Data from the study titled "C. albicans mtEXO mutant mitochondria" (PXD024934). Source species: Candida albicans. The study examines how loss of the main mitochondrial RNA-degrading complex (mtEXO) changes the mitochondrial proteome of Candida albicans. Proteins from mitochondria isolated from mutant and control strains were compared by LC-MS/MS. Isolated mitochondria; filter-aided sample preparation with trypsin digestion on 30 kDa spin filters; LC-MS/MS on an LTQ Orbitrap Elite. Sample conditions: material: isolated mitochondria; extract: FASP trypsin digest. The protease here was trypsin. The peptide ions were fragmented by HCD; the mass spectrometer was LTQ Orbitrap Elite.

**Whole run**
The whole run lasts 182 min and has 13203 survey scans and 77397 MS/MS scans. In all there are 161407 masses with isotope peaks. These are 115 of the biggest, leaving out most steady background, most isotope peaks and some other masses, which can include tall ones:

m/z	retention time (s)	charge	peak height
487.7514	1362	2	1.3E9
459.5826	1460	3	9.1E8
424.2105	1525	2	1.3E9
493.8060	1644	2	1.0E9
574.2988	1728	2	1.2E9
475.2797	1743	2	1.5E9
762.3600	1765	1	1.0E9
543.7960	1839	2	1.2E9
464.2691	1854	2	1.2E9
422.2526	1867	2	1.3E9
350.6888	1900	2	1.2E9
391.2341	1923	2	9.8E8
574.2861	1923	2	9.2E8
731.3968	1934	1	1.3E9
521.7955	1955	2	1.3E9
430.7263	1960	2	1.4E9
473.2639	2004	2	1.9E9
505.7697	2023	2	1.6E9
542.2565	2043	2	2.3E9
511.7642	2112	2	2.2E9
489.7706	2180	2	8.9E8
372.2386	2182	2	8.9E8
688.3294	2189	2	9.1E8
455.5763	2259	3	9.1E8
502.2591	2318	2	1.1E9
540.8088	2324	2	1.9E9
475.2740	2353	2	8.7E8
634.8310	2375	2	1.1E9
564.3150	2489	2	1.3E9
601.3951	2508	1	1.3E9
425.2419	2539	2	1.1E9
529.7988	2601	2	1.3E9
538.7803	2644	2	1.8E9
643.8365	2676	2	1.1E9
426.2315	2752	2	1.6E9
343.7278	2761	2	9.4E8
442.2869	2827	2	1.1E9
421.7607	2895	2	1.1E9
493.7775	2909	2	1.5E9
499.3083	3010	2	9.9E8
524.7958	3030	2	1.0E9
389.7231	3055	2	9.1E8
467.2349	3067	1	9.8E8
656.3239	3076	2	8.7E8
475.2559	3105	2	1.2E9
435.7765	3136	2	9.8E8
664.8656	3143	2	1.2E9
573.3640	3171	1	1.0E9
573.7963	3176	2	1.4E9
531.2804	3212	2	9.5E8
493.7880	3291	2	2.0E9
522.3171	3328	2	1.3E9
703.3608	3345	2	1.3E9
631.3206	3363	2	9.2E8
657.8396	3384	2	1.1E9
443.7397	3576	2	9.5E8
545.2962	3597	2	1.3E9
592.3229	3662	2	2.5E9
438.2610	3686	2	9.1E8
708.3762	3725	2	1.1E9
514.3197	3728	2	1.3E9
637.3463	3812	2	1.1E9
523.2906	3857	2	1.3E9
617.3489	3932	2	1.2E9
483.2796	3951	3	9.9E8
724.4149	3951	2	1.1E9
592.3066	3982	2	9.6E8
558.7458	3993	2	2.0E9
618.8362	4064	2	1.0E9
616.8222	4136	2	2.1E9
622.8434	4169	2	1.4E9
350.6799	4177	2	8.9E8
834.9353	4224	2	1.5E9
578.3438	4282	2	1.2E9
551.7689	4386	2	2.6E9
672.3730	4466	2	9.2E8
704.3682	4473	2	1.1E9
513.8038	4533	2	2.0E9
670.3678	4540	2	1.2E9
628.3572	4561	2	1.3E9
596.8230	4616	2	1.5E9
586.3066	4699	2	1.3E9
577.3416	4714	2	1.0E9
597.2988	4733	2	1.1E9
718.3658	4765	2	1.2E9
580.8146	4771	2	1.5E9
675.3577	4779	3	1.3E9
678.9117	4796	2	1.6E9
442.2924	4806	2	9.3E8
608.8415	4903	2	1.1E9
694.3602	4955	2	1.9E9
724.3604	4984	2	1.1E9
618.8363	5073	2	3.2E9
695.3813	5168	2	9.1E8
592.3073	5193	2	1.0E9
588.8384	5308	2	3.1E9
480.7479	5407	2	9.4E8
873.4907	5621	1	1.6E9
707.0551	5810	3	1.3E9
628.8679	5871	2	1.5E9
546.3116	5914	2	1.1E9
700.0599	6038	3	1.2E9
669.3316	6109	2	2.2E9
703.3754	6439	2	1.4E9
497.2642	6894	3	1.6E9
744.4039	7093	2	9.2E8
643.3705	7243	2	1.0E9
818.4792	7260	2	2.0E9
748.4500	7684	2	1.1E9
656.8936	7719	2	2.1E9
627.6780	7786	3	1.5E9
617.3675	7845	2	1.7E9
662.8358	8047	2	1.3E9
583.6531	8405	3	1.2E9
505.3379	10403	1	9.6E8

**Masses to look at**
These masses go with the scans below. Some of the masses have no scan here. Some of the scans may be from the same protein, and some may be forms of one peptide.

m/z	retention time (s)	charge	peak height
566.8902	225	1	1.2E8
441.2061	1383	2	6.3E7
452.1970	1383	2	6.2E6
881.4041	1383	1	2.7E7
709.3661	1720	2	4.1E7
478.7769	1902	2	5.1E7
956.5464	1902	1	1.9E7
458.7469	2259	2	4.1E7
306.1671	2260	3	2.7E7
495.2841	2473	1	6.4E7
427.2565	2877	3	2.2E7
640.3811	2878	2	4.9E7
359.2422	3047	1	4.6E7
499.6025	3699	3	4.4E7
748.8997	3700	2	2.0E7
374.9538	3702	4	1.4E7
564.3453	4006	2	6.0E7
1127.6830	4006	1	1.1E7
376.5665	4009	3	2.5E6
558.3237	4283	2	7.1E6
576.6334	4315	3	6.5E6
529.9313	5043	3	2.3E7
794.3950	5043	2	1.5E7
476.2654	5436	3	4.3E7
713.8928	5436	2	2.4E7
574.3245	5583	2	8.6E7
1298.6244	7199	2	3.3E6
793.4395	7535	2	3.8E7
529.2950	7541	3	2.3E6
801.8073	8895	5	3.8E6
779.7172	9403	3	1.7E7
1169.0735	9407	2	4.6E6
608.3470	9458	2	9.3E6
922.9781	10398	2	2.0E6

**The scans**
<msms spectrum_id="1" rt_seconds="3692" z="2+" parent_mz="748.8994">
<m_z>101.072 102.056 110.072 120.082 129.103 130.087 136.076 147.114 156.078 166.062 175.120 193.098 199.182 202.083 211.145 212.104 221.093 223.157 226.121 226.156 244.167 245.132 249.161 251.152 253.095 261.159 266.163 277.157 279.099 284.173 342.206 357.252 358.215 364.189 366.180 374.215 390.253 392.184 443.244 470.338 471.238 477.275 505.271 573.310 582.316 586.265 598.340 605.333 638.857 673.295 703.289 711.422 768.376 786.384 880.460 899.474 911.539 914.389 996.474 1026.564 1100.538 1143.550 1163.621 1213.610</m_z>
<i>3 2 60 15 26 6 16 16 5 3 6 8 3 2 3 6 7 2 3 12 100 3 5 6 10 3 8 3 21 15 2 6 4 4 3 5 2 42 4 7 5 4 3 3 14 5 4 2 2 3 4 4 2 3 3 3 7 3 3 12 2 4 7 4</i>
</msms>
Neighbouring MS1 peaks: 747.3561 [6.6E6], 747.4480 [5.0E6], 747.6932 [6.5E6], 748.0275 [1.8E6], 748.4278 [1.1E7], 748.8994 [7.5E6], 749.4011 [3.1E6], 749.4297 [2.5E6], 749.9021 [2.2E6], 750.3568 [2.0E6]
Ions assigned: 147.114 (y1 +K); 284.173 (y2 +H); 598.340 (y5 +NSL); 711.422 (y6 +I); 911.539 (y8 +SI); 1026.564 (y9 +D); 1163.621 (y10 +H); 582.316 (y10++); 638.857 (y11++ +I); 221.093 (b2 +GY); 471.238 (b4 +IH); 586.265 (b5 +D); 673.295 (b6 +S); 786.384 (b7 +I); 899.474 (b8 +I); 1100.538 (b10 +NS); 129.103 (y1-H2O); 130.087 (y1-NH3); 266.163 (y2-H2O); 505.271 (y9-NH3++); 573.310 (y10-H2O++); 768.376 (b7-H2O); 193.098 (a2); 443.244 (a4); 366.180 (internal IHD); 110.072 (Imm-H); 136.076 (Imm-Y)
Peptide call: GYIHDSIINSLHK [99%]
From: ATP-dependent RNA helicase MSS116, mitochondrial (MSS116, Q5APM7)

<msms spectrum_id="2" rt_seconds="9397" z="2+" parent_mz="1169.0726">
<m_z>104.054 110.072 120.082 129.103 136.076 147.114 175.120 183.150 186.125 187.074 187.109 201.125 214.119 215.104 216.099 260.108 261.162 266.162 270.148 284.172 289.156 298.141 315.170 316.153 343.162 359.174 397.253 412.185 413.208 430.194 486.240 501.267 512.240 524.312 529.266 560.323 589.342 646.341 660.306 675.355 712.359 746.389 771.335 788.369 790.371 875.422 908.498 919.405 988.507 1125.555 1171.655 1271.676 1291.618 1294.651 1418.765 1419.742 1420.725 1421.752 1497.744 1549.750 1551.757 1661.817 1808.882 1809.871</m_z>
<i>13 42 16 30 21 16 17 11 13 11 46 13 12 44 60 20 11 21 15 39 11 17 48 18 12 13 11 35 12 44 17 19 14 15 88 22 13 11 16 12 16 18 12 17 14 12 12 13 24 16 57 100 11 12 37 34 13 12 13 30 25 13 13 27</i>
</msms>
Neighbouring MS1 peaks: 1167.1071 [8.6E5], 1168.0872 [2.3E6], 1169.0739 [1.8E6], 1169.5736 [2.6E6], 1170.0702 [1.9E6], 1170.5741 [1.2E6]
Ions assigned: 147.114 (y1 +K); 284.172 (y2 +H); 397.253 (y3 +I); 560.323 (y4 +Y); 675.355 (y5 +D); 746.389 (y6 +A); 988.507 (y8 +EI); 1271.676 (y11 +PSV); 1808.882 (y15); 215.104 (b2 +DV); 316.153 (b3 +T); 430.194 (b4 +N); 529.266 (b5 +V); 660.306 (b6 +M); 788.369 (b7 +Q); 919.405 (b8 +M); 129.103 (y1-H2O); 266.162 (y2-H2O); 298.141 (b3-H2O); 412.185 (b4-H2O); 512.240 (b5-NH3); 771.335 (b7-NH3); 187.109 (a2); 501.267 (a5); 186.125 (internal NV-CO); 187.074 (internal AD); 201.125 (internal VT); 214.119 (internal NV); 216.099 (internal TN); 260.108 (internal MQ); 315.170 (internal VTN); 413.208 (internal PSVE); 104.054 (Imm-M); 110.072 (Imm-H); 120.082 (Imm-F); 136.076 (Imm-Y); 1809.871 (y15 isotope)
Peptide call: DVTNVMQMFPSVEIADYIHK [99%]
From: ATP-dependent RNA helicase MSS116, mitochondrial (MSS116, Q5APM7)

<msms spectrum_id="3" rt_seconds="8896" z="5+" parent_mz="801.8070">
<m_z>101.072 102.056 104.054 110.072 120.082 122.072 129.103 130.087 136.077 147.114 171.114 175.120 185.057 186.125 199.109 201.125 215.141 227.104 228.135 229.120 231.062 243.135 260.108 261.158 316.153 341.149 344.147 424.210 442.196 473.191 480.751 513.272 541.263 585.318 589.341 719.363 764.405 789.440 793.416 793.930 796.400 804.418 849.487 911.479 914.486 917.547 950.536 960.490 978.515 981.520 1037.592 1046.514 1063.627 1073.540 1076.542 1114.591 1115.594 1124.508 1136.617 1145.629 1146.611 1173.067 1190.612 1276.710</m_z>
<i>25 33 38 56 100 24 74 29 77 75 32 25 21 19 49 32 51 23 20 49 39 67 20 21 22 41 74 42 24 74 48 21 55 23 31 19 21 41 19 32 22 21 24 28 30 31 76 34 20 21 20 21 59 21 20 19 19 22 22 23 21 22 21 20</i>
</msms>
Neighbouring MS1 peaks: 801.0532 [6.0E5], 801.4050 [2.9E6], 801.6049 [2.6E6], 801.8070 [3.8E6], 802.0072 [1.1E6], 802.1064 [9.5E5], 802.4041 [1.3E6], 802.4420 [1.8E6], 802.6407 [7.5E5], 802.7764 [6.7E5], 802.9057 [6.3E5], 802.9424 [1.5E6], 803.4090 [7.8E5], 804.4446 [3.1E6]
Ions assigned: 147.114 (y1 +K); 585.318 (y5); 914.486 (y8 +SEL); 1114.591 (y10 +SL); 1173.067 (y21++); 231.062 (b2 +DD); 344.147 (b3 +L); 473.191 (b4 +E); 129.103 (y1-H2O); 130.087 (y1-NH3); 316.153 (a3); 341.149 (internal PEN); 101.072 (Imm-Q); 102.056 (Imm-E); 104.054 (Imm-M); 110.072 (Imm-H); 1115.594 (y10 isotope)
Peptide call: DDLEIPENIHQQLIEC(+57.02)TDGIDKVNVSLSELHGIMK selected as M+2 [45%]; or DDLEIPENIHQQLIEC(+57.02)TDGIDKVN(+0.98)VSLSELHGIMK selected as M+1 [10%]
The extra dalton could be deamidation or an isotope peak.
From: ATP-dependent RNA helicase MSS116, mitochondrial (MSS116, Q5APM7), if the peptide is right

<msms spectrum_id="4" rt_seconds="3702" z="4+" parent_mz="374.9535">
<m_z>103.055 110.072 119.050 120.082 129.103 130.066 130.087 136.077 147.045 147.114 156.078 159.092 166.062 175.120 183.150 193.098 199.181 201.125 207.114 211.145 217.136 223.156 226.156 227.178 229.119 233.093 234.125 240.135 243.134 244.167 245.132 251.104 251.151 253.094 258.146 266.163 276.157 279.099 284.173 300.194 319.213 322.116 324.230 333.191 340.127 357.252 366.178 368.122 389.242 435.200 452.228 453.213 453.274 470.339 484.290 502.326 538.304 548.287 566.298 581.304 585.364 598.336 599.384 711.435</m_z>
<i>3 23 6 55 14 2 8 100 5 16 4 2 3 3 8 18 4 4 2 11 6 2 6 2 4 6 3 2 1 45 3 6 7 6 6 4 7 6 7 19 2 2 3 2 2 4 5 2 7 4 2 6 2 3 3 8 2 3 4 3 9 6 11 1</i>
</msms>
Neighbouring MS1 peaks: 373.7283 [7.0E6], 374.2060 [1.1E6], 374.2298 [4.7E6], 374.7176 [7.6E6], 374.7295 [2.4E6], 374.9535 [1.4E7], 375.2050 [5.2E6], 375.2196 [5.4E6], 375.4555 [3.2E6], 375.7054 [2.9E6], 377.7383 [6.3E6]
Same neutral mass as scan 1, in a different charge state and at about the same time. The peaks in common include scan 1's y1, y2 and y5.
Ions assigned: 147.114 (y1 +K); 284.173 (y2 +H); 484.290 (y4 +SL); 598.336 (y5 +N); 129.103 (y1-H2O); 130.087 (y1-NH3); 266.163 (y2-H2O); 581.304 (y5-NH3); 193.098 (a2); 322.116 (internal HDS-H2O); 340.127 (internal HDS); 366.178 (internal IHD); 452.228 (internal NSLH); 453.213 (internal IHDS); 110.072 (Imm-H); 136.077 (Imm-Y)
Peptide call: GYIHDSIINSLHK [90%]
From: ATP-dependent RNA helicase MSS116, mitochondrial (MSS116, Q5APM7)

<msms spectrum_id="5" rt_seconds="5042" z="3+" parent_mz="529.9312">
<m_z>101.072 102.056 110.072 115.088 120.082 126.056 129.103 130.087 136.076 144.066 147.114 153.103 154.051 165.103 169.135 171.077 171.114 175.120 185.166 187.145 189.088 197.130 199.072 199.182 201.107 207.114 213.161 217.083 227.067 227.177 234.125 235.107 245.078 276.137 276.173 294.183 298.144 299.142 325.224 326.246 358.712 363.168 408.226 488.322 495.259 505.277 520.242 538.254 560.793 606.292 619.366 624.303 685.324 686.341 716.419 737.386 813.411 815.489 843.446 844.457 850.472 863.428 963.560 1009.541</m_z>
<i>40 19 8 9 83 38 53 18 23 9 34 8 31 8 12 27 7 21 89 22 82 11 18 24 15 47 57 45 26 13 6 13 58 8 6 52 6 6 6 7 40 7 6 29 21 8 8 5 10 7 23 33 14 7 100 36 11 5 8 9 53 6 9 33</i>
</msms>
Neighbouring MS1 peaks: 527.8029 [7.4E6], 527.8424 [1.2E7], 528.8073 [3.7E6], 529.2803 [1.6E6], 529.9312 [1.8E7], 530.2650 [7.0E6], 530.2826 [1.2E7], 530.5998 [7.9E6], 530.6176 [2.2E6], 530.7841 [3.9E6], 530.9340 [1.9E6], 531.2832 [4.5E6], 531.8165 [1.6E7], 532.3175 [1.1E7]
Ions assigned: 147.114 (y1 +K); 294.183 (y2 +F); 538.254 (y4 +ED); 685.324 (y5 +F); 813.411 (y6 +K); 1009.541 (y8 +PV); 505.277 (y8++); 217.083 (b2 +SE); 129.103 (y1-H2O); 130.087 (y1-NH3); 276.173 (y2-H2O); 520.242 (y4-H2O); 560.793 (y9-NH3++); 199.072 (b2-H2O); 189.088 (a2); 325.224 (internal PVK); 363.168 (internal SFQ); 101.072 (Imm-Q); 102.056 (Imm-E); 120.082 (Imm-F)
Peptide call: SESFQPVKFEDFK [99%]
From: ATP-dependent RNA helicase MSS116, mitochondrial (MSS116, Q5APM7)
Looks chimeric with: EDVPMSILR/2 at m/z 530.28, with 175.120 (y1); 245.078 (b2); 488.322 (y4); 619.366 (y5); 716.419 (y6); 815.489 (y7)

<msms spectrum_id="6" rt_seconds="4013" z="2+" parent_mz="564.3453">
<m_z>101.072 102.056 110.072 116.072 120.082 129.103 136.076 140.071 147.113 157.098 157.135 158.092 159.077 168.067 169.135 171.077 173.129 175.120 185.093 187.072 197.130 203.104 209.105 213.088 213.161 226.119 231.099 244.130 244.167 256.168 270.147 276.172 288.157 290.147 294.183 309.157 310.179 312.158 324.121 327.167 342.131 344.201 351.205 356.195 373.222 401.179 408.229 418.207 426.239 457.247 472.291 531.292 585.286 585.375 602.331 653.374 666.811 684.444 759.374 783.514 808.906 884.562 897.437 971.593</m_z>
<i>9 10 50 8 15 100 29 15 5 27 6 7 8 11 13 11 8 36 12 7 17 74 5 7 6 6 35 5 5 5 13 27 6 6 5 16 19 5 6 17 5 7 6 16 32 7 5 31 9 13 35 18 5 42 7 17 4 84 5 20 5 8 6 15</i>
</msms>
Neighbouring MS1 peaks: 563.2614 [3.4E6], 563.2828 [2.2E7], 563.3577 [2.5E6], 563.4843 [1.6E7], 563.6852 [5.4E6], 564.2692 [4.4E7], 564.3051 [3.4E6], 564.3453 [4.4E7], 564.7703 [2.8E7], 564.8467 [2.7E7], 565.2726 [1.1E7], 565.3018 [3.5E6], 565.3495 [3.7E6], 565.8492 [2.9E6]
Ions assigned: 175.120 (y1 +R); 276.172 (y2 +T); 373.222 (y3 +P); 472.291 (y4 +V); 585.375 (y5 +L); 684.444 (y6 +V); 783.514 (y7 +V); 884.562 (y8 +T); 971.593 (y9 +S); 157.098 (b2 +GV); 244.130 (b3 +S); 158.092 (y1-NH3); 356.195 (y3-NH3); 226.119 (b3-H2O); 327.167 (b4-H2O); 426.239 (b5-H2O); 129.103 (a2); 169.135 (internal VP-CO); 197.130 (internal VP); 213.161 (internal VL); 270.147 (internal VST-H2O); 288.157 (internal VST)
Peptide call: GVSTVVLVPTR [99%]
From: ATP-dependent RNA helicase MSS116, mitochondrial (MSS116, Q5APM7)

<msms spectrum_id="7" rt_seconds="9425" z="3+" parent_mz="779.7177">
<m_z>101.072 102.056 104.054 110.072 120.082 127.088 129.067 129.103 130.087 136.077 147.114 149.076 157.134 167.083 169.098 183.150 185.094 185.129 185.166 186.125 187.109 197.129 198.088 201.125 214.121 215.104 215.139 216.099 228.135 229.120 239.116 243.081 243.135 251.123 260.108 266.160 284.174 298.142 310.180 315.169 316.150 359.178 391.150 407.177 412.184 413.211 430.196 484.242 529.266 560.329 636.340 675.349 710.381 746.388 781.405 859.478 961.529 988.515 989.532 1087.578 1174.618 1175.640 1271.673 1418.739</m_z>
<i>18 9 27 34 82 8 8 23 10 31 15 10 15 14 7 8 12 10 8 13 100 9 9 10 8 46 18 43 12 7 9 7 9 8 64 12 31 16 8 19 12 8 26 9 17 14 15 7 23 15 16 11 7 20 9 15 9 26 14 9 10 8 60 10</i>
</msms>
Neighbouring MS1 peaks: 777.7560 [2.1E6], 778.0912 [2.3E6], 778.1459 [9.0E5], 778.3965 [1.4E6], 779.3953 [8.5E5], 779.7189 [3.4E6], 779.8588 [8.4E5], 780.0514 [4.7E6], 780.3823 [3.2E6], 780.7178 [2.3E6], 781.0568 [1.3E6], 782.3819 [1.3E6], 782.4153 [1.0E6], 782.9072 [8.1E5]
The same neutral mass as scan 2, at another charge and at about the same time. Shared peaks include that scan's b5, y1, y2, y4, y5, y6, y8 and y11.
Ions assigned: 147.114 (y1 +K); 284.174 (y2 +H); 560.329 (y4 +YI); 675.349 (y5 +D); 746.388 (y6 +A); 859.478 (y7 +I); 988.515 (y8 +E); 1087.578 (y9 +V); 1174.618 (y10 +S); 1271.673 (y11 +P); 636.340 (y11++); 1418.739 (y12 +F); 215.104 (b2 +DV); 316.150 (b3 +T); 430.196 (b4 +N); 529.266 (b5 +V); 129.103 (y1-H2O); 130.087 (y1-NH3); 298.142 (b3-H2O); 412.184 (b4-H2O); 187.109 (a2); 157.134 (internal IA-CO); 167.083 (internal PS-H2O); 185.094 (internal PS); 185.129 (internal IA); 186.125 (internal NV-CO); 198.088 (internal TN-H2O); 201.125 (internal VT); 214.121 (internal NV); 215.139 (internal EI-CO); 216.099 (internal TN); 229.120 (internal VE); 243.135 (internal EI); 260.108 (internal MQ); 315.169 (internal VTN); 359.178 (internal VMQ); 391.150 (internal MQM); 407.177 (internal QMF); 101.072 (Imm-Q); 102.056 (Imm-E); 104.054 (Imm-M); 110.072 (Imm-H); 120.082 (Imm-F); 136.077 (Imm-Y)
Peptide call: DVTNVMQMFPSVEIADYIHK [99%]
From: ATP-dependent RNA helicase MSS116, mitochondrial (MSS116, Q5APM7)

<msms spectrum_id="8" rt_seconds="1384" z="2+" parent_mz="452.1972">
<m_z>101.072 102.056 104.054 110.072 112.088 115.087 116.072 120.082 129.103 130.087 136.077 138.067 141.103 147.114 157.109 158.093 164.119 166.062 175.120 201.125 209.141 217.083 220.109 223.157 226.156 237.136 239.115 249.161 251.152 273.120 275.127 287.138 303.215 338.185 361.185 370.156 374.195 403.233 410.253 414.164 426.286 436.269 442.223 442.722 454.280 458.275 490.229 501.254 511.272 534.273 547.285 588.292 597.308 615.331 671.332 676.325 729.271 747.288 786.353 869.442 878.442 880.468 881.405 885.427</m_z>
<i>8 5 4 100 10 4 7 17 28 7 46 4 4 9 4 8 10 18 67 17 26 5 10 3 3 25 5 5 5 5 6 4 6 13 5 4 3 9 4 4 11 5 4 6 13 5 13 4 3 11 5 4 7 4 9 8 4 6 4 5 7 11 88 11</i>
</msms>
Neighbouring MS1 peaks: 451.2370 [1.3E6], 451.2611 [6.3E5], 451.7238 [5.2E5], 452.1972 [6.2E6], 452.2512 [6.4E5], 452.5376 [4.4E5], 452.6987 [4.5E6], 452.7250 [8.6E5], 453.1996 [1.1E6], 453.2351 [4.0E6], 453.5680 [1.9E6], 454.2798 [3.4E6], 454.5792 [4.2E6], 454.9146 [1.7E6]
Ions assigned: 175.120 (y1 +R); 361.185 (y3 +AD); 490.229 (y4 +E); 414.164 (b3 +IYD(+21.98)); 729.271 (b6 +EAD); 157.109 (y1-H2O); 158.093 (y1-NH3); 273.120 (y2-NH3); 249.161 (a2); 102.056 (Imm-E); 112.088 (Imm-R-NH3); 136.077 (Imm-Y)
Peptide call: IYDEADR with a sodium ion in place of a proton (+21.982 Da); the site is not settled [90%]
From: ATP-dependent RNA helicase MSS116, mitochondrial (MSS116, Q5APM7)

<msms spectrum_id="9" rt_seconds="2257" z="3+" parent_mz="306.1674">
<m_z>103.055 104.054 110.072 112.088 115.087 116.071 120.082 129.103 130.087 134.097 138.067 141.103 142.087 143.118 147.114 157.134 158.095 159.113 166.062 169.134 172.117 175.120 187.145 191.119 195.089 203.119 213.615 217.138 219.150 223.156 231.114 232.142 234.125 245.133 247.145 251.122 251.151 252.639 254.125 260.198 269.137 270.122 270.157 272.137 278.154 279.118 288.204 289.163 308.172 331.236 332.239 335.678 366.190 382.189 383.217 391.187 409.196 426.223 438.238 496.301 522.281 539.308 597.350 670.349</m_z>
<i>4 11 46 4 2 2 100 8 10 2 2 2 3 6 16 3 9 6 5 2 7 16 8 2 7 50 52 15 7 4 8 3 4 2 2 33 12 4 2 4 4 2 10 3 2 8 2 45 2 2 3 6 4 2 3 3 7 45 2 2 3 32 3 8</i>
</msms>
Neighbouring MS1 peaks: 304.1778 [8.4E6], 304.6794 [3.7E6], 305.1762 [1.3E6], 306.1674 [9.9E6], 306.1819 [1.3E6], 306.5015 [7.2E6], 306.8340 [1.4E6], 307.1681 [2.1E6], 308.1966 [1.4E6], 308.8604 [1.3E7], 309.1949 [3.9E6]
Ions assigned: 175.120 (y1 +R); 232.142 (y2 +G); 289.163 (y3 +G); 426.223 (y4 +H); 213.615 (y4++); 539.308 (y5 +L); 270.157 (y5++); 670.349 (y6 +M); 335.678 (y6++); 247.145 (b2 +VF); 158.095 (y1-NH3); 272.137 (y3-NH3); 409.196 (y4-NH3); 522.281 (y5-NH3); 219.150 (a2); 195.089 (internal HG); 217.138 (internal ML-CO); 223.156 (internal LH-CO); 245.133 (internal ML); 251.122 (internal FM-CO); 251.151 (internal LH); 279.118 (internal FM); 308.172 (internal LHG); 104.054 (Imm-M); 110.072 (Imm-H); 112.088 (Imm-R-NH3); 120.082 (Imm-F)
Peptide call: VFMLHGGR [99%]
From: ATP-dependent RNA helicase MSS116, mitochondrial (MSS116, Q5APM7)

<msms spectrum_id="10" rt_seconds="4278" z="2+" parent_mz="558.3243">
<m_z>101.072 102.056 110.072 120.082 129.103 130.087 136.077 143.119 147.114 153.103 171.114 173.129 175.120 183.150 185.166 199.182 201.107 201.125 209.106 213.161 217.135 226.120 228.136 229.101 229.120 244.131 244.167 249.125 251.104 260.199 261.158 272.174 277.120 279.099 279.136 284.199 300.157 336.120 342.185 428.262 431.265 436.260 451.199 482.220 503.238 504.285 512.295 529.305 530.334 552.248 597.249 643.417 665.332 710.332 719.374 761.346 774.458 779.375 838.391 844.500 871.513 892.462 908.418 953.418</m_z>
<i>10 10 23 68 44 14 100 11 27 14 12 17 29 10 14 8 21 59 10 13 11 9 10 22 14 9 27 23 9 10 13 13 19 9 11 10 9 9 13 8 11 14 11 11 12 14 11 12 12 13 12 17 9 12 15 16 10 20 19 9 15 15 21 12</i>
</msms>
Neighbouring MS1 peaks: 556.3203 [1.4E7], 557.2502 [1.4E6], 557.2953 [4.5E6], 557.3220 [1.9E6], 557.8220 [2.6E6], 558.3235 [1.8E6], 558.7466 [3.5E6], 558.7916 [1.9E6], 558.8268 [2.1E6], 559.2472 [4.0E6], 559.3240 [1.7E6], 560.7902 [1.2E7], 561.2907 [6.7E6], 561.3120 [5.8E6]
Ions assigned: 147.114 (y1 +K); 261.158 (y2 +N); 431.265 (y4 +AV); 530.334 (y5 +V); 643.417 (y6 +I); 774.458 (y7 +M); 871.513 (y8 +P); 436.260 (y8++); 244.131 (b3 +SGV); 129.103 (y1-H2O); 130.087 (y1-NH3); 226.120 (b3-H2O)
Peptide call: SGVPMIVAVNK selected as M+1 [90%]
From: Translation initiation factor IF-2, mitochondrial (IFM1, Q5A5B3)
Looks chimeric with: YDGALDC(+57.02)FR/2 at m/z 558.75, with 175.120 (y1); 279.099 (b2); 336.120 (b3); 482.220 (y3); 597.249 (y4); 710.332 (y5); 838.391 (y7); 953.418 (y8)

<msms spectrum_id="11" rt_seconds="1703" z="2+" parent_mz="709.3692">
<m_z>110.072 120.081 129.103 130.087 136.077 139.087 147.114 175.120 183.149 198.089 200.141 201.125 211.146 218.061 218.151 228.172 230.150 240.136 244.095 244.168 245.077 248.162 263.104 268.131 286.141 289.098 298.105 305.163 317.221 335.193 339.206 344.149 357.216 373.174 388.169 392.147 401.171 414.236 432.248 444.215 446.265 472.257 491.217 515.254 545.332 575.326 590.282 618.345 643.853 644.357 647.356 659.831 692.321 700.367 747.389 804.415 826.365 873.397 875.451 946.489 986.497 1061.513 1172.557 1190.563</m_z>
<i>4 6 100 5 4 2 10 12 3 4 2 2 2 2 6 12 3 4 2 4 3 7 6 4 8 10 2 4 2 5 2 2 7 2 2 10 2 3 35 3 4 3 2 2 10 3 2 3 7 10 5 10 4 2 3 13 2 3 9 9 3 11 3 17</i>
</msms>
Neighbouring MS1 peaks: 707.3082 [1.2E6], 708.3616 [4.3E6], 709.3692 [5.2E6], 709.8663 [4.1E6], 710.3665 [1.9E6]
Ions assigned: 147.114 (y1 +K); 248.162 (y2 +T); 335.193 (y3 +S); 432.248 (y4 +P); 545.332 (y5 +L); 747.389 (y7 +SD); 804.415 (y8 +G); 875.451 (y9 +A); 946.489 (y10 +A); 1061.513 (y11 +D); 1190.563 (y12 +E); 659.831 (y13++ +K); 228.172 (b2 +VK); 357.216 (b3 +E); 873.397 (b9); 129.103 (y1-H2O); 130.087 (y1-NH3); 230.150 (y2-H2O); 414.236 (y4-H2O); 1172.557 (y12-H2O); 211.146 (b2-NH3); 339.206 (b3-H2O); 700.367 (p-H2O++); 245.077 (internal ED); 268.131 (internal PST-H2O); 286.141 (internal PST); 373.174 (internal KED)
Peptide call: VKEDAAGSDLPSTK [99%]
From: ATP-dependent RNA helicase MSS116, mitochondrial (MSS116, Q5APM7)

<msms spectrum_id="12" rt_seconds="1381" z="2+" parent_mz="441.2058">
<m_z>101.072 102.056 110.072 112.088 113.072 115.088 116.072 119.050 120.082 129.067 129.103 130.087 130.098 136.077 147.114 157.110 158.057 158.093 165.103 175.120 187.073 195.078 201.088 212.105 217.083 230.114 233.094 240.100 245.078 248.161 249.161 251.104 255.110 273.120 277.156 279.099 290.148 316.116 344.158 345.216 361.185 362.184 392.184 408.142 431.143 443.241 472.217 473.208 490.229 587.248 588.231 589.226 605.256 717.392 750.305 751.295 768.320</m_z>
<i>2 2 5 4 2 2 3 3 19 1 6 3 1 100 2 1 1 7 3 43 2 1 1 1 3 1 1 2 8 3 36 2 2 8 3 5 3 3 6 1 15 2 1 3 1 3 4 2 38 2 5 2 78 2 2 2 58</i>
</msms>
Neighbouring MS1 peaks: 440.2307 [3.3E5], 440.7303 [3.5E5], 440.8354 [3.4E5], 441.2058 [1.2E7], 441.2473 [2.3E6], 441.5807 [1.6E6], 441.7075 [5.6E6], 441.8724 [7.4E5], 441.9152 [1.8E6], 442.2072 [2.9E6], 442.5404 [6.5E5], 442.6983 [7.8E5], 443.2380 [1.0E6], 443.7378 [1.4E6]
Compared with scan 8, the neutral mass is about 21.98 Da lighter. Recurring here: scan 8's y1, y3 and y4. Moved by the same mass: that scan's b3 to 392.184.
Ions assigned: 175.120 (y1 +R); 290.148 (y2 +D); 361.185 (y3 +A); 490.229 (y4 +E); 605.256 (y5 +D); 768.320 (y6 +Y); 277.156 (b2 +IY); 392.184 (b3 +D); 157.110 (y1-H2O); 158.093 (y1-NH3); 273.120 (y2-NH3); 344.158 (y3-NH3); 472.217 (y4-H2O); 587.248 (y5-H2O); 588.231 (y5-NH3); 750.305 (y6-H2O); 751.295 (y6-NH3); 249.161 (a2); 187.073 (internal AD); 201.088 (internal EA); 217.083 (internal DE-CO); 245.078 (internal DE); 251.104 (internal YD-CO); 279.099 (internal YD); 316.116 (internal DEA); 408.142 (internal YDE); 431.143 (internal DEAD); 102.056 (Imm-E); 112.088 (Imm-R-NH3); 136.077 (Imm-Y)
Peptide call: IYDEADR [99%]
From: ATP-dependent RNA helicase MSS116, mitochondrial (MSS116, Q5APM7)

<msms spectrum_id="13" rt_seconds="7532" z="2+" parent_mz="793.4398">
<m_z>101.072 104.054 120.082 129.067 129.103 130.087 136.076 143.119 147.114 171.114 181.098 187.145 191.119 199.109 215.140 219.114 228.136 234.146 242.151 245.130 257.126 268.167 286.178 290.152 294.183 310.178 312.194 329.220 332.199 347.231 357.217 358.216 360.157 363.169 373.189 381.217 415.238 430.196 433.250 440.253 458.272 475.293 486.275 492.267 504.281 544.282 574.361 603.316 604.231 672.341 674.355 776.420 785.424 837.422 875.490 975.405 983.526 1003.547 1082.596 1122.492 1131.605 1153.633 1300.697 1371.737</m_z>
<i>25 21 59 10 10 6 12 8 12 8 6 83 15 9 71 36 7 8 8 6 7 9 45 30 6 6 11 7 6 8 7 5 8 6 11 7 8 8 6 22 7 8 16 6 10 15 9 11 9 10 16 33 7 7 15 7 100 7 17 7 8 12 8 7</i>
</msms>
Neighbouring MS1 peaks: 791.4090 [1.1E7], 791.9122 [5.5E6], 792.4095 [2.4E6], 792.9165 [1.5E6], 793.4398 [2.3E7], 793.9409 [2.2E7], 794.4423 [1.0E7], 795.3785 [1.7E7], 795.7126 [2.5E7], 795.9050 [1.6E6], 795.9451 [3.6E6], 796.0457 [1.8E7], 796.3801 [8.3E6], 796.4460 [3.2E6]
Ions assigned: 147.114 (y1 +K); 310.178 (y2 +Y); 381.217 (y3 +A); 544.282 (y4 +Y); 672.341 (y5 +Q); 785.424 (y6 +L); 983.526 (y8 +PT); 492.267 (y8++); 1082.596 (y9 +V); 1153.633 (y10 +A); 1300.697 (y11 +F); 1371.737 (y12 +A); 215.140 (b2 +TL); 286.178 (b3 +A); 433.250 (b4 +F); 504.281 (b5 +A); 129.103 (y1-H2O); 130.087 (y1-NH3); 268.167 (b3-H2O); 415.238 (b4-H2O); 486.275 (b5-H2O); 187.145 (a2); 143.119 (internal AV-CO); 171.114 (internal AV); 181.098 (internal PT-H2O); 191.119 (internal AF-CO); 199.109 (internal PT); 219.114 (internal AF); 242.151 (internal LQ); 290.152 (internal AFA); 294.183 (internal PTL-H2O); 312.194 (internal PTL); 332.199 (internal LAF); 363.169 (internal QYA); 440.253 (internal PTLQ); 603.316 (internal PTLQY); 674.355 (internal PTLQYA); 101.072 (Imm-Q); 120.082 (Imm-F); 136.076 (Imm-Y)
Peptide call: TLAFAVPTLQYAYK [99%]
From: ATP-dependent RNA helicase MSS116, mitochondrial (MSS116, Q5APM7)

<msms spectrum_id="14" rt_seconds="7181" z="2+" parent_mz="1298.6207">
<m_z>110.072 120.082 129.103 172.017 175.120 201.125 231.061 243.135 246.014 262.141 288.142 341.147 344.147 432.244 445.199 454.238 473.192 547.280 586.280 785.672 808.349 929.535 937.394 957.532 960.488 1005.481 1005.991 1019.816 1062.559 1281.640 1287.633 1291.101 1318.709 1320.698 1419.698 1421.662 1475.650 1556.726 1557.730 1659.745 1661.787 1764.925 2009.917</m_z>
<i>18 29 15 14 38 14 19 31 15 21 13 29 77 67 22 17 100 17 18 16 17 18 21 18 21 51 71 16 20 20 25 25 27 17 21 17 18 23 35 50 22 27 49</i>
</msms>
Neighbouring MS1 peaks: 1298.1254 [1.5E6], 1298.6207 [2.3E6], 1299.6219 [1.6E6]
Ions assigned: 262.141 (y2 +DK); 432.244 (y4 +GI); 547.280 (y5 +D); 808.349 (y7 +C(+57.02)T); 937.394 (y8 +E); 1419.698 (y12); 1556.726 (y13 +H); 1005.481 (y17++); 231.061 (b2 +DD); 344.147 (b3 +L); 473.192 (b4 +E); 586.280 (b5 +I); 129.103 (y1-H2O); 341.147 (internal PEN); 110.072 (Imm-H); 1005.991 (y17++ isotope); 1557.730 (y13 isotope)
Peptide call: DDLEIPENIHQQLIEC(+57.02)TDGIDK selected as M+1 [90%]; or DDLEIPEN(+0.98)IHQQLIEC(+57.02)TDGIDK [5%]
The extra dalton could be deamidation or an isotope peak.
From: ATP-dependent RNA helicase MSS116, mitochondrial (MSS116, Q5APM7)

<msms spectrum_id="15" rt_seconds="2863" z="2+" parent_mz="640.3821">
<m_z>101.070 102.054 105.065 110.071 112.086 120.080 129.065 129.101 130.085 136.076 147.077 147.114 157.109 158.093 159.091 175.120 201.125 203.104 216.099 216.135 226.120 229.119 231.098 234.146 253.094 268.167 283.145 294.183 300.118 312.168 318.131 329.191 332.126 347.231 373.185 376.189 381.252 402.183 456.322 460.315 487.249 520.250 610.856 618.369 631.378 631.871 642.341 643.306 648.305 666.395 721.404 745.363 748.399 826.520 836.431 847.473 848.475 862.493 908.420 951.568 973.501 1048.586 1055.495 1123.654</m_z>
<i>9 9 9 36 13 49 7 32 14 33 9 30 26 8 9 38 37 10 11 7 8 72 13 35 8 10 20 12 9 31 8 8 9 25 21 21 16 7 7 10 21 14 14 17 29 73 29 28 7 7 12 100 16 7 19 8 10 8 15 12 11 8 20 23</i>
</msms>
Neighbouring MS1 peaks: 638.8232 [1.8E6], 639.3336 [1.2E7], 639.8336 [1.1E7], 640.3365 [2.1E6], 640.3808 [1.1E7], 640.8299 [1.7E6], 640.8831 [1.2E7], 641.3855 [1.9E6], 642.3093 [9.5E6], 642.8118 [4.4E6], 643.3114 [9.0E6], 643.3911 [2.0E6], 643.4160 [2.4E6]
Ions assigned: 175.120 (y1 +R); 329.191 (y3 +PG); 826.520 (y8); 1123.654 (y11 +PAE); 666.395 (b6); 951.568 (b9 +IAT); 157.109 (y1-H2O); 158.093 (y1-NH3); 312.168 (y3-NH3); 631.378 (p-H2O++); 631.871 (p-NH3++); 102.054 (Imm-E); 112.086 (Imm-R-NH3)
Peptide call: RPAEIVIATPGR [90%]
From: ATP-dependent RNA helicase MSS116, mitochondrial (MSS116, Q5APM7)

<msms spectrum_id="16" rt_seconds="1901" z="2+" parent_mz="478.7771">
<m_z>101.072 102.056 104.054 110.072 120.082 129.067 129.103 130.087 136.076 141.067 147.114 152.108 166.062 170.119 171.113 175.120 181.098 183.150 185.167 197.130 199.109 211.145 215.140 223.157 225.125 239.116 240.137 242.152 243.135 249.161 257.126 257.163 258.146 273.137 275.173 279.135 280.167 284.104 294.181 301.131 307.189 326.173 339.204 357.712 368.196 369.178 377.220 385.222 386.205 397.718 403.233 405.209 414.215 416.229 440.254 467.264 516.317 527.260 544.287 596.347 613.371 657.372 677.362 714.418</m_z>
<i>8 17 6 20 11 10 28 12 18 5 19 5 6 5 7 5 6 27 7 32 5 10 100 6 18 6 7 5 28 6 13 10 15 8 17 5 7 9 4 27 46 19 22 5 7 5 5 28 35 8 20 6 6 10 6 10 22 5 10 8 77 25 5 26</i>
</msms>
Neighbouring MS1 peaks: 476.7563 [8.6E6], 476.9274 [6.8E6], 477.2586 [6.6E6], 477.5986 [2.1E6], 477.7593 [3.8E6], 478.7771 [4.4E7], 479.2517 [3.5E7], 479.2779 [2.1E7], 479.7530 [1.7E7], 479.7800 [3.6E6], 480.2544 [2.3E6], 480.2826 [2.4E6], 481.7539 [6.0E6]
Ions assigned: 147.114 (y1 +K); 275.173 (y2 +Q); 403.233 (y3 +Q); 516.317 (y4 +I); 613.371 (y5 +P); 307.189 (y5++); 714.418 (y6 +T); 357.712 (y6++); 243.135 (b2 +EL); 129.103 (y1-H2O); 130.087 (y1-NH3); 257.163 (y2-H2O); 258.146 (y2-NH3); 385.222 (y3-H2O); 386.205 (y3-NH3); 596.347 (y5-NH3); 225.125 (b2-H2O); 326.173 (b3-H2O); 102.056 (a1); 215.140 (a2); 171.113 (internal TP-CO); 181.098 (internal TP-H2O); 183.150 (internal PI-CO); 199.109 (internal TP); 211.145 (internal PI); 242.152 (internal IQ); 257.126 (internal QQ); 339.204 (internal PIQ); 440.254 (internal TPIQ); 467.264 (internal PIQQ); 101.072 (Imm-Q)
Peptide call: ELTPIQQK [99%]
From: ATP-dependent RNA helicase MSS116, mitochondrial (MSS116, Q5APM7)

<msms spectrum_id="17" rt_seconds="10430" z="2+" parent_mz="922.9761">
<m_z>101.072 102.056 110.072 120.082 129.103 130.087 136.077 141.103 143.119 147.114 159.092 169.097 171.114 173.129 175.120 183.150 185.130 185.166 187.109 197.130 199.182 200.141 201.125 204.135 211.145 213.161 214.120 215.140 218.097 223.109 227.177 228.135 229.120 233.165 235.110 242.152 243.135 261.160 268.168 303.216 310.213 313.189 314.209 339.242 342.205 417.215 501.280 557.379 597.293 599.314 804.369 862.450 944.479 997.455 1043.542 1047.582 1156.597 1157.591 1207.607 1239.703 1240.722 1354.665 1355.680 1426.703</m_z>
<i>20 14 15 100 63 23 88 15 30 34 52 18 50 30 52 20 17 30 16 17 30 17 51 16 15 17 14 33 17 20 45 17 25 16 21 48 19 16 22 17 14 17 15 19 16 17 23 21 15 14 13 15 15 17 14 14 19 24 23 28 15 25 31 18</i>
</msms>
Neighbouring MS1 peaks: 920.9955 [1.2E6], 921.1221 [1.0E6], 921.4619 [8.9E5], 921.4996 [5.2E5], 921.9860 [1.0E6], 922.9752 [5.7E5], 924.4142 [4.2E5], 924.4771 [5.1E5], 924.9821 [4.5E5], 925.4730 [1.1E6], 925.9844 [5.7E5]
Ions assigned: -
Peptide call: unknown

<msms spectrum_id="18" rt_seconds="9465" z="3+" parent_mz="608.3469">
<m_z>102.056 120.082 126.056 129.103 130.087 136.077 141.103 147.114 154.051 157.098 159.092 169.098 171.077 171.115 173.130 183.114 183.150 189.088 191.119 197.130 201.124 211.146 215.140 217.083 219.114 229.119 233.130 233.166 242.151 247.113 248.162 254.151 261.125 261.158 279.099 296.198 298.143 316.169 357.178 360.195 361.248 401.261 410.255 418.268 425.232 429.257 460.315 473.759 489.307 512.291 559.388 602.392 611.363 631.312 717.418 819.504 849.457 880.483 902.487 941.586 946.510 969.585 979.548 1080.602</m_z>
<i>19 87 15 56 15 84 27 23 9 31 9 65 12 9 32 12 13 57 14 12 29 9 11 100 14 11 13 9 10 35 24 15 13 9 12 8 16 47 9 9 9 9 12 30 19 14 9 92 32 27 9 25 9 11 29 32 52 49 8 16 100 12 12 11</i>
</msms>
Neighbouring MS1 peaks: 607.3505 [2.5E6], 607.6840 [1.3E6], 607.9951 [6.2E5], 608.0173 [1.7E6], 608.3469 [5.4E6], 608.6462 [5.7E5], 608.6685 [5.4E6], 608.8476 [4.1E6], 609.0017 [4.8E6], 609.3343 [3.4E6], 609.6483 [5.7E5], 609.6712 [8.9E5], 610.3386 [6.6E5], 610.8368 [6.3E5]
Ions assigned: 147.114 (y1 +K); 460.315 (y4 +SLL); 559.388 (y5 +V); 819.504 (y7 +PY); 410.255 (y7++); 129.103 (y1-H2O); 130.087 (y1-NH3); 254.151 (b3-H2O); 102.056 (Imm-E); 120.082 (Imm-F); 136.077 (Imm-Y)
Peptide call: ASLFATPAELPYVSLLK selected as M+3 [70%]
From: ATP-dependent RNA helicase MSS116, mitochondrial (MSS116, Q5APM7), if the peptide is right

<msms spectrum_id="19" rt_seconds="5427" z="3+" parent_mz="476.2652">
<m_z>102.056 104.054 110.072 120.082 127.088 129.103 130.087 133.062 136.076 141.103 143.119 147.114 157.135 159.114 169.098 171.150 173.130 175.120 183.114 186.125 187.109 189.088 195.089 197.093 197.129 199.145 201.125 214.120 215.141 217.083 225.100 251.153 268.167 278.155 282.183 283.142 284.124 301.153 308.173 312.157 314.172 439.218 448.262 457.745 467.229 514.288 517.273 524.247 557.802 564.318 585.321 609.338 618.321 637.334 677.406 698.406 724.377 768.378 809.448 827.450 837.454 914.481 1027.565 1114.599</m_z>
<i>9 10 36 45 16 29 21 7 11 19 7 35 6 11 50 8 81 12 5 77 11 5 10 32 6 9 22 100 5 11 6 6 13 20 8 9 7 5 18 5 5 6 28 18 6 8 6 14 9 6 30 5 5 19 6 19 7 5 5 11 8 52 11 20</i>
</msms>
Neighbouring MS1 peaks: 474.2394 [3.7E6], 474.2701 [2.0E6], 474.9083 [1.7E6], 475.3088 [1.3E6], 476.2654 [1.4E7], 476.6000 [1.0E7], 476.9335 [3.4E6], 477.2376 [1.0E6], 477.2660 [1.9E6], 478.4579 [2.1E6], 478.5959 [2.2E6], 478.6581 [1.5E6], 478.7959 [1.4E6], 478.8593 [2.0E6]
Ions assigned: 147.114 (y1 +K); 278.155 (y2 +M); 448.262 (y4 +GI); 585.321 (y5 +H); 698.406 (y6 +L); 827.450 (y7 +E); 914.481 (y8 +S); 457.745 (y8++); 1027.565 (y9 +L); 514.288 (y9++); 1114.599 (y10 +S); 557.802 (y10++); 214.120 (b2 +VN); 129.103 (y1-H2O); 130.087 (y1-NH3); 197.093 (b2-NH3); 186.125 (a2); 159.114 (internal VS-CO); 169.098 (internal VS-H2O); 173.130 (internal SL-CO); 183.114 (internal SL-H2O); 187.109 (internal VS); 189.088 (internal SE-CO); 195.089 (internal HG); 201.125 (internal SL); 217.083 (internal SE); 251.153 (internal LH); 283.142 (internal NVS-H2O); 301.153 (internal NVS); 308.173 (internal LHG); 439.218 (internal HGIM); 467.229 (internal SELH); 102.056 (Imm-E); 104.054 (Imm-M); 110.072 (Imm-H)
Peptide call: VNVSLSELHGIMK [99%]
From: ATP-dependent RNA helicase MSS116, mitochondrial (MSS116, Q5APM7)

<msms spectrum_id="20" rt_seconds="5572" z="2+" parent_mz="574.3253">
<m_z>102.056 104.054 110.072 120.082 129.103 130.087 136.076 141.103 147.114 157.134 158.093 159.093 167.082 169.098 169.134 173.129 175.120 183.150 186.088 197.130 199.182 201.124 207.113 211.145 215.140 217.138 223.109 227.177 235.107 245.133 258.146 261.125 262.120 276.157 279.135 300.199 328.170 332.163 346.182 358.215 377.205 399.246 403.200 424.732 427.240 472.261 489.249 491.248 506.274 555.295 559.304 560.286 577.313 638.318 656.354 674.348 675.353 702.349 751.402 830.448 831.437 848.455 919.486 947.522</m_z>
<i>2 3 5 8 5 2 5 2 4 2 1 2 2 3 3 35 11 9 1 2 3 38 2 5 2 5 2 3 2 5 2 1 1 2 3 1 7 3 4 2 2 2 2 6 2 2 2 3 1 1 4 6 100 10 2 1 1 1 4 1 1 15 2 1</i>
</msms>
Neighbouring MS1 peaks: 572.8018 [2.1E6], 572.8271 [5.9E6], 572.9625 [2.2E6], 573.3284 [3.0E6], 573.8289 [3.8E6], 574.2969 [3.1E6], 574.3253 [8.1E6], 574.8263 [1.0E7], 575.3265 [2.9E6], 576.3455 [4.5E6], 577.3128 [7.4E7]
Ions assigned: 147.114 (y1 +K); 276.157 (y2 +E); 377.205 (y3 +T); 491.248 (y4 +N); 638.318 (y5 +F); 751.402 (y6 +I); 848.455 (y7 +P); 424.732 (y7++); 947.522 (y8 +V); 201.124 (b2 +SL); 129.103 (y1-H2O); 130.087 (y1-NH3); 258.146 (y2-H2O); 830.448 (y7-H2O); 831.437 (y7-NH3); 173.129 (a2); 358.215 (internal PIF); 472.261 (internal PIFN); 702.349 (internal PIFNTE); 102.056 (Imm-E); 120.082 (Imm-F)
Peptide call: SLVPIFNTEK [99%]
From: ATP-dependent RNA helicase MSS116, mitochondrial (MSS116, Q5APM7)

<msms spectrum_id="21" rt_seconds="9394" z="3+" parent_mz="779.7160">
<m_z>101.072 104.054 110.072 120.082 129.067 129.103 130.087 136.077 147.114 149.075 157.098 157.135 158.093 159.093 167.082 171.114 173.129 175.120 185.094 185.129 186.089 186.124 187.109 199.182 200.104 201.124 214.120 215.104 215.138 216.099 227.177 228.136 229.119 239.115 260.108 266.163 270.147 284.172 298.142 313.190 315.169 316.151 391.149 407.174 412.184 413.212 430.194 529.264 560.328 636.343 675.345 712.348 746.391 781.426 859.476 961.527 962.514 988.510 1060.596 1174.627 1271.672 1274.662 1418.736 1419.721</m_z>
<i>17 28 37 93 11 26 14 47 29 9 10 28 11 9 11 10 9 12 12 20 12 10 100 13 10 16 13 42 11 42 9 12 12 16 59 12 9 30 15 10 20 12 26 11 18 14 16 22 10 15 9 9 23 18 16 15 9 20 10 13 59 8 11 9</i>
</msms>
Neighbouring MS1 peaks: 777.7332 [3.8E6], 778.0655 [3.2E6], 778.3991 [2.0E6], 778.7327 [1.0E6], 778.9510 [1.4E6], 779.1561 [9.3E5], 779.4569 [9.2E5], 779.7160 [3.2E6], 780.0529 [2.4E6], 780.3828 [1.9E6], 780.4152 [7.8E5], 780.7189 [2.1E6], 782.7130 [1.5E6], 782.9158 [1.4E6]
Same neutral mass as scan 2, in a different charge state and at about the same time. The peaks in common include that scan's b5, y1, y2, y4, y5, y6, y8 and y11.
Ions assigned: 147.114 (y1 +K); 284.172 (y2 +H); 560.328 (y4 +YI); 675.345 (y5 +D); 746.391 (y6 +A); 859.476 (y7 +I); 988.510 (y8 +E); 1174.627 (y10 +SV); 1271.672 (y11 +P); 636.343 (y11++); 1418.736 (y12 +F); 215.104 (b2 +DV); 316.151 (b3 +T); 430.194 (b4 +N); 529.264 (b5 +V); 129.103 (y1-H2O); 130.087 (y1-NH3); 266.163 (y2-H2O); 298.142 (b3-H2O); 412.184 (b4-H2O); 187.109 (a2); 157.098 (internal PS-CO); 157.135 (internal IA-CO); 167.082 (internal PS-H2O); 173.129 (internal VT-CO); 185.094 (internal PS); 185.129 (internal IA); 186.124 (internal NV-CO); 201.124 (internal VT); 214.120 (internal NV); 216.099 (internal TN); 229.119 (internal VE); 260.108 (internal MQ); 315.169 (internal VTN); 391.149 (internal MQM); 407.174 (internal QMF); 101.072 (Imm-Q); 104.054 (Imm-M); 110.072 (Imm-H); 120.082 (Imm-F); 136.077 (Imm-Y)
Peptide call: DVTNVMQMFPSVEIADYIHK [99%]
From: ATP-dependent RNA helicase MSS116, mitochondrial (MSS116, Q5APM7)

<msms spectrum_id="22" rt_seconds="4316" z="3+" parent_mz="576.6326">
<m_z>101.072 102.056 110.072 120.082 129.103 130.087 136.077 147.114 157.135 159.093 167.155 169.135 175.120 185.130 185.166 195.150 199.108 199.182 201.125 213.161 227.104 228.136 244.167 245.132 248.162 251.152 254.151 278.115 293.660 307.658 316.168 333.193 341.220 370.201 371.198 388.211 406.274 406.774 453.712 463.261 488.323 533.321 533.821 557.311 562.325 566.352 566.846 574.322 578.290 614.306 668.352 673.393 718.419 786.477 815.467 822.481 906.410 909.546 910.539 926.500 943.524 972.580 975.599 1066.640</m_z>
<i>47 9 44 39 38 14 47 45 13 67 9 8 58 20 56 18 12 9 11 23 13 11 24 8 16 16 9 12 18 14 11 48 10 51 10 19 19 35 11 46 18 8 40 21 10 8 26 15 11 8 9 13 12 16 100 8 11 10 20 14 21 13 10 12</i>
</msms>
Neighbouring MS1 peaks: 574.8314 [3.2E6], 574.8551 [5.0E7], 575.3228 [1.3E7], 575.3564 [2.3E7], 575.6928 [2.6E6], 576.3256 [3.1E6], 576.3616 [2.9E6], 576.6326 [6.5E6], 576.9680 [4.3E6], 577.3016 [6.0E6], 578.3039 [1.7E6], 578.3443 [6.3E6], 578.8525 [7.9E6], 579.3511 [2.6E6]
Ions assigned: 147.114 (y1 +K); 248.162 (y2 +T); 562.325 (y5 +NTV); 822.481 (y7 +FL); 251.152 (b2 +HI); 388.211 (b3 +H); 614.306 (b5 +PE); 307.658 (b5++); 906.410 (b7 +YE); 453.712 (b7++); 129.103 (y1-H2O); 130.087 (y1-NH3); 370.201 (b3-H2O); 102.056 (Imm-E); 110.072 (Imm-H); 120.082 (Imm-F); 136.077 (Imm-Y)
Peptide call: HIHPEYEFLNTVTK [99%]
From: ATP-dependent RNA helicase MSS116, mitochondrial (MSS116, Q5APM7)

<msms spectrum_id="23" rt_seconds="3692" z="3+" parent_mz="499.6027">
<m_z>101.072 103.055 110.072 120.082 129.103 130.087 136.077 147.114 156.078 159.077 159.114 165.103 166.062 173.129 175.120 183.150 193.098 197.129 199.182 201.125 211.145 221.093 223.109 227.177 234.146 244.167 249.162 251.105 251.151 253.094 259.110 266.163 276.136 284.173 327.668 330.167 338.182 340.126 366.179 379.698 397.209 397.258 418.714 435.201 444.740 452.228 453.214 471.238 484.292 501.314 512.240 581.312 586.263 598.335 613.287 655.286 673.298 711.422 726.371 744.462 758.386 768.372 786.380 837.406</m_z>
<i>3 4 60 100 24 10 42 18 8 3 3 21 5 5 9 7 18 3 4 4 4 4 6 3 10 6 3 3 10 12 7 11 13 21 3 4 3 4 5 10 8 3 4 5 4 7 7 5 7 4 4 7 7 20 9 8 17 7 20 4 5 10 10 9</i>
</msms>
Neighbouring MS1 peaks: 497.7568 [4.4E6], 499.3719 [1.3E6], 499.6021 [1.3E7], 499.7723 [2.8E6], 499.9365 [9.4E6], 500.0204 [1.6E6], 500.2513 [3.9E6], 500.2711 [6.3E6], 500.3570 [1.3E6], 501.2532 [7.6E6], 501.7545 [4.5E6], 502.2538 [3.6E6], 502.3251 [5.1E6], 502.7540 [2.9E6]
Same neutral mass as scan 4, at another charge and at about the same time. Shared peaks include that scan's y1, y2, y4 and y5.
Ions assigned: 147.114 (y1 +K); 284.173 (y2 +H); 397.258 (y3 +L); 484.292 (y4 +S); 598.335 (y5 +N); 711.422 (y6 +I); 221.093 (b2 +GY); 471.238 (b4 +IH); 586.263 (b5 +D); 673.298 (b6 +S); 786.380 (b7 +I); 129.103 (y1-H2O); 130.087 (y1-NH3); 266.163 (y2-H2O); 581.312 (y5-NH3); 655.286 (b6-H2O); 768.372 (b7-H2O); 193.098 (a2); 758.386 (a7); 338.182 (internal SLH); 340.126 (internal HDS); 366.179 (internal IHD); 452.228 (internal NSLH); 453.214 (internal IHDS); 110.072 (Imm-H); 136.077 (Imm-Y)
Peptide call: GYIHDSIINSLHK [99%]
From: ATP-dependent RNA helicase MSS116, mitochondrial (MSS116, Q5APM7)

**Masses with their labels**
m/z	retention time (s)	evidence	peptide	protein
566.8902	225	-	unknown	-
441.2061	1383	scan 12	IYDEADR	MSS116
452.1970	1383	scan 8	IYDEADR + a sodium ion in place of a proton (+21.982 Da) (site open)	MSS116
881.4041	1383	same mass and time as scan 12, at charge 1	IYDEADR	MSS116
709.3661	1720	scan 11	VKEDAAGSDLPSTK	MSS116
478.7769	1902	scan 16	ELTPIQQK	MSS116
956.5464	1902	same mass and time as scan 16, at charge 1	ELTPIQQK	MSS116
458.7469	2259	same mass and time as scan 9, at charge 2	VFMLHGGR	MSS116
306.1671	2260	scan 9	VFMLHGGR	MSS116
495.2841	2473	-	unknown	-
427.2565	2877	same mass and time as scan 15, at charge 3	RPAEIVIATPGR	MSS116
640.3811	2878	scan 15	RPAEIVIATPGR	MSS116
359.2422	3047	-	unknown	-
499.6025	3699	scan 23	GYIHDSIINSLHK	MSS116
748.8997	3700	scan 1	GYIHDSIINSLHK	MSS116
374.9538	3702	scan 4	GYIHDSIINSLHK	MSS116
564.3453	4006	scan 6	GVSTVVLVPTR	MSS116
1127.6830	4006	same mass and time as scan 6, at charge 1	GVSTVVLVPTR	MSS116
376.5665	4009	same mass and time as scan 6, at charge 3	GVSTVVLVPTR	MSS116
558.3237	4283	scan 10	SGVPMIVAVNK selected as M+1	IFM1
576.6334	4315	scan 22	HIHPEYEFLNTVTK	MSS116
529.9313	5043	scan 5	SESFQPVKFEDFK	MSS116
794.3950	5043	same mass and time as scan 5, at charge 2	SESFQPVKFEDFK	MSS116
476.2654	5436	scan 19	VNVSLSELHGIMK	MSS116
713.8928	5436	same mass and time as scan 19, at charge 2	VNVSLSELHGIMK	MSS116
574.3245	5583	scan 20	SLVPIFNTEK	MSS116
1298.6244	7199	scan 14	DDLEIPENIHQQLIEC(+57.02)TDGIDK selected as M+1	MSS116
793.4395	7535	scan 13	TLAFAVPTLQYAYK	MSS116
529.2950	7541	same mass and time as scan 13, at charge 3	TLAFAVPTLQYAYK	MSS116
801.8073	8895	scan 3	DDLEIPENIHQQLIEC(+57.02)TDGIDKVNVSLSELHGIMK selected as M+2 (only a guess)	MSS116, if the peptide is right
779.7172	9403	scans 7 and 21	DVTNVMQMFPSVEIADYIHK	MSS116
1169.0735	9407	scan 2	DVTNVMQMFPSVEIADYIHK	MSS116
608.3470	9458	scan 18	ASLFATPAELPYVSLLK selected as M+3 (uncertain)	MSS116, if the peptide is right
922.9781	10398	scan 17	unknown	-

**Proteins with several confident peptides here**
- Scans 1, 2, 4, 5, 6, 7, 8, 9, 11, 12, 13, 14, 15, 16, 19, 20, 21, 22 and 23: 14 peptides of ATP-dependent RNA helicase MSS116, mitochondrial (MSS116, Q5APM7). These scans cover residues 57-70, 77-89, 92-104, 109-126, 139-152, 157-167, 207-218, 240-246, 293-341, 383-390 and 424-443 of its 668 residues. Scans 3 and 18 may belong here too.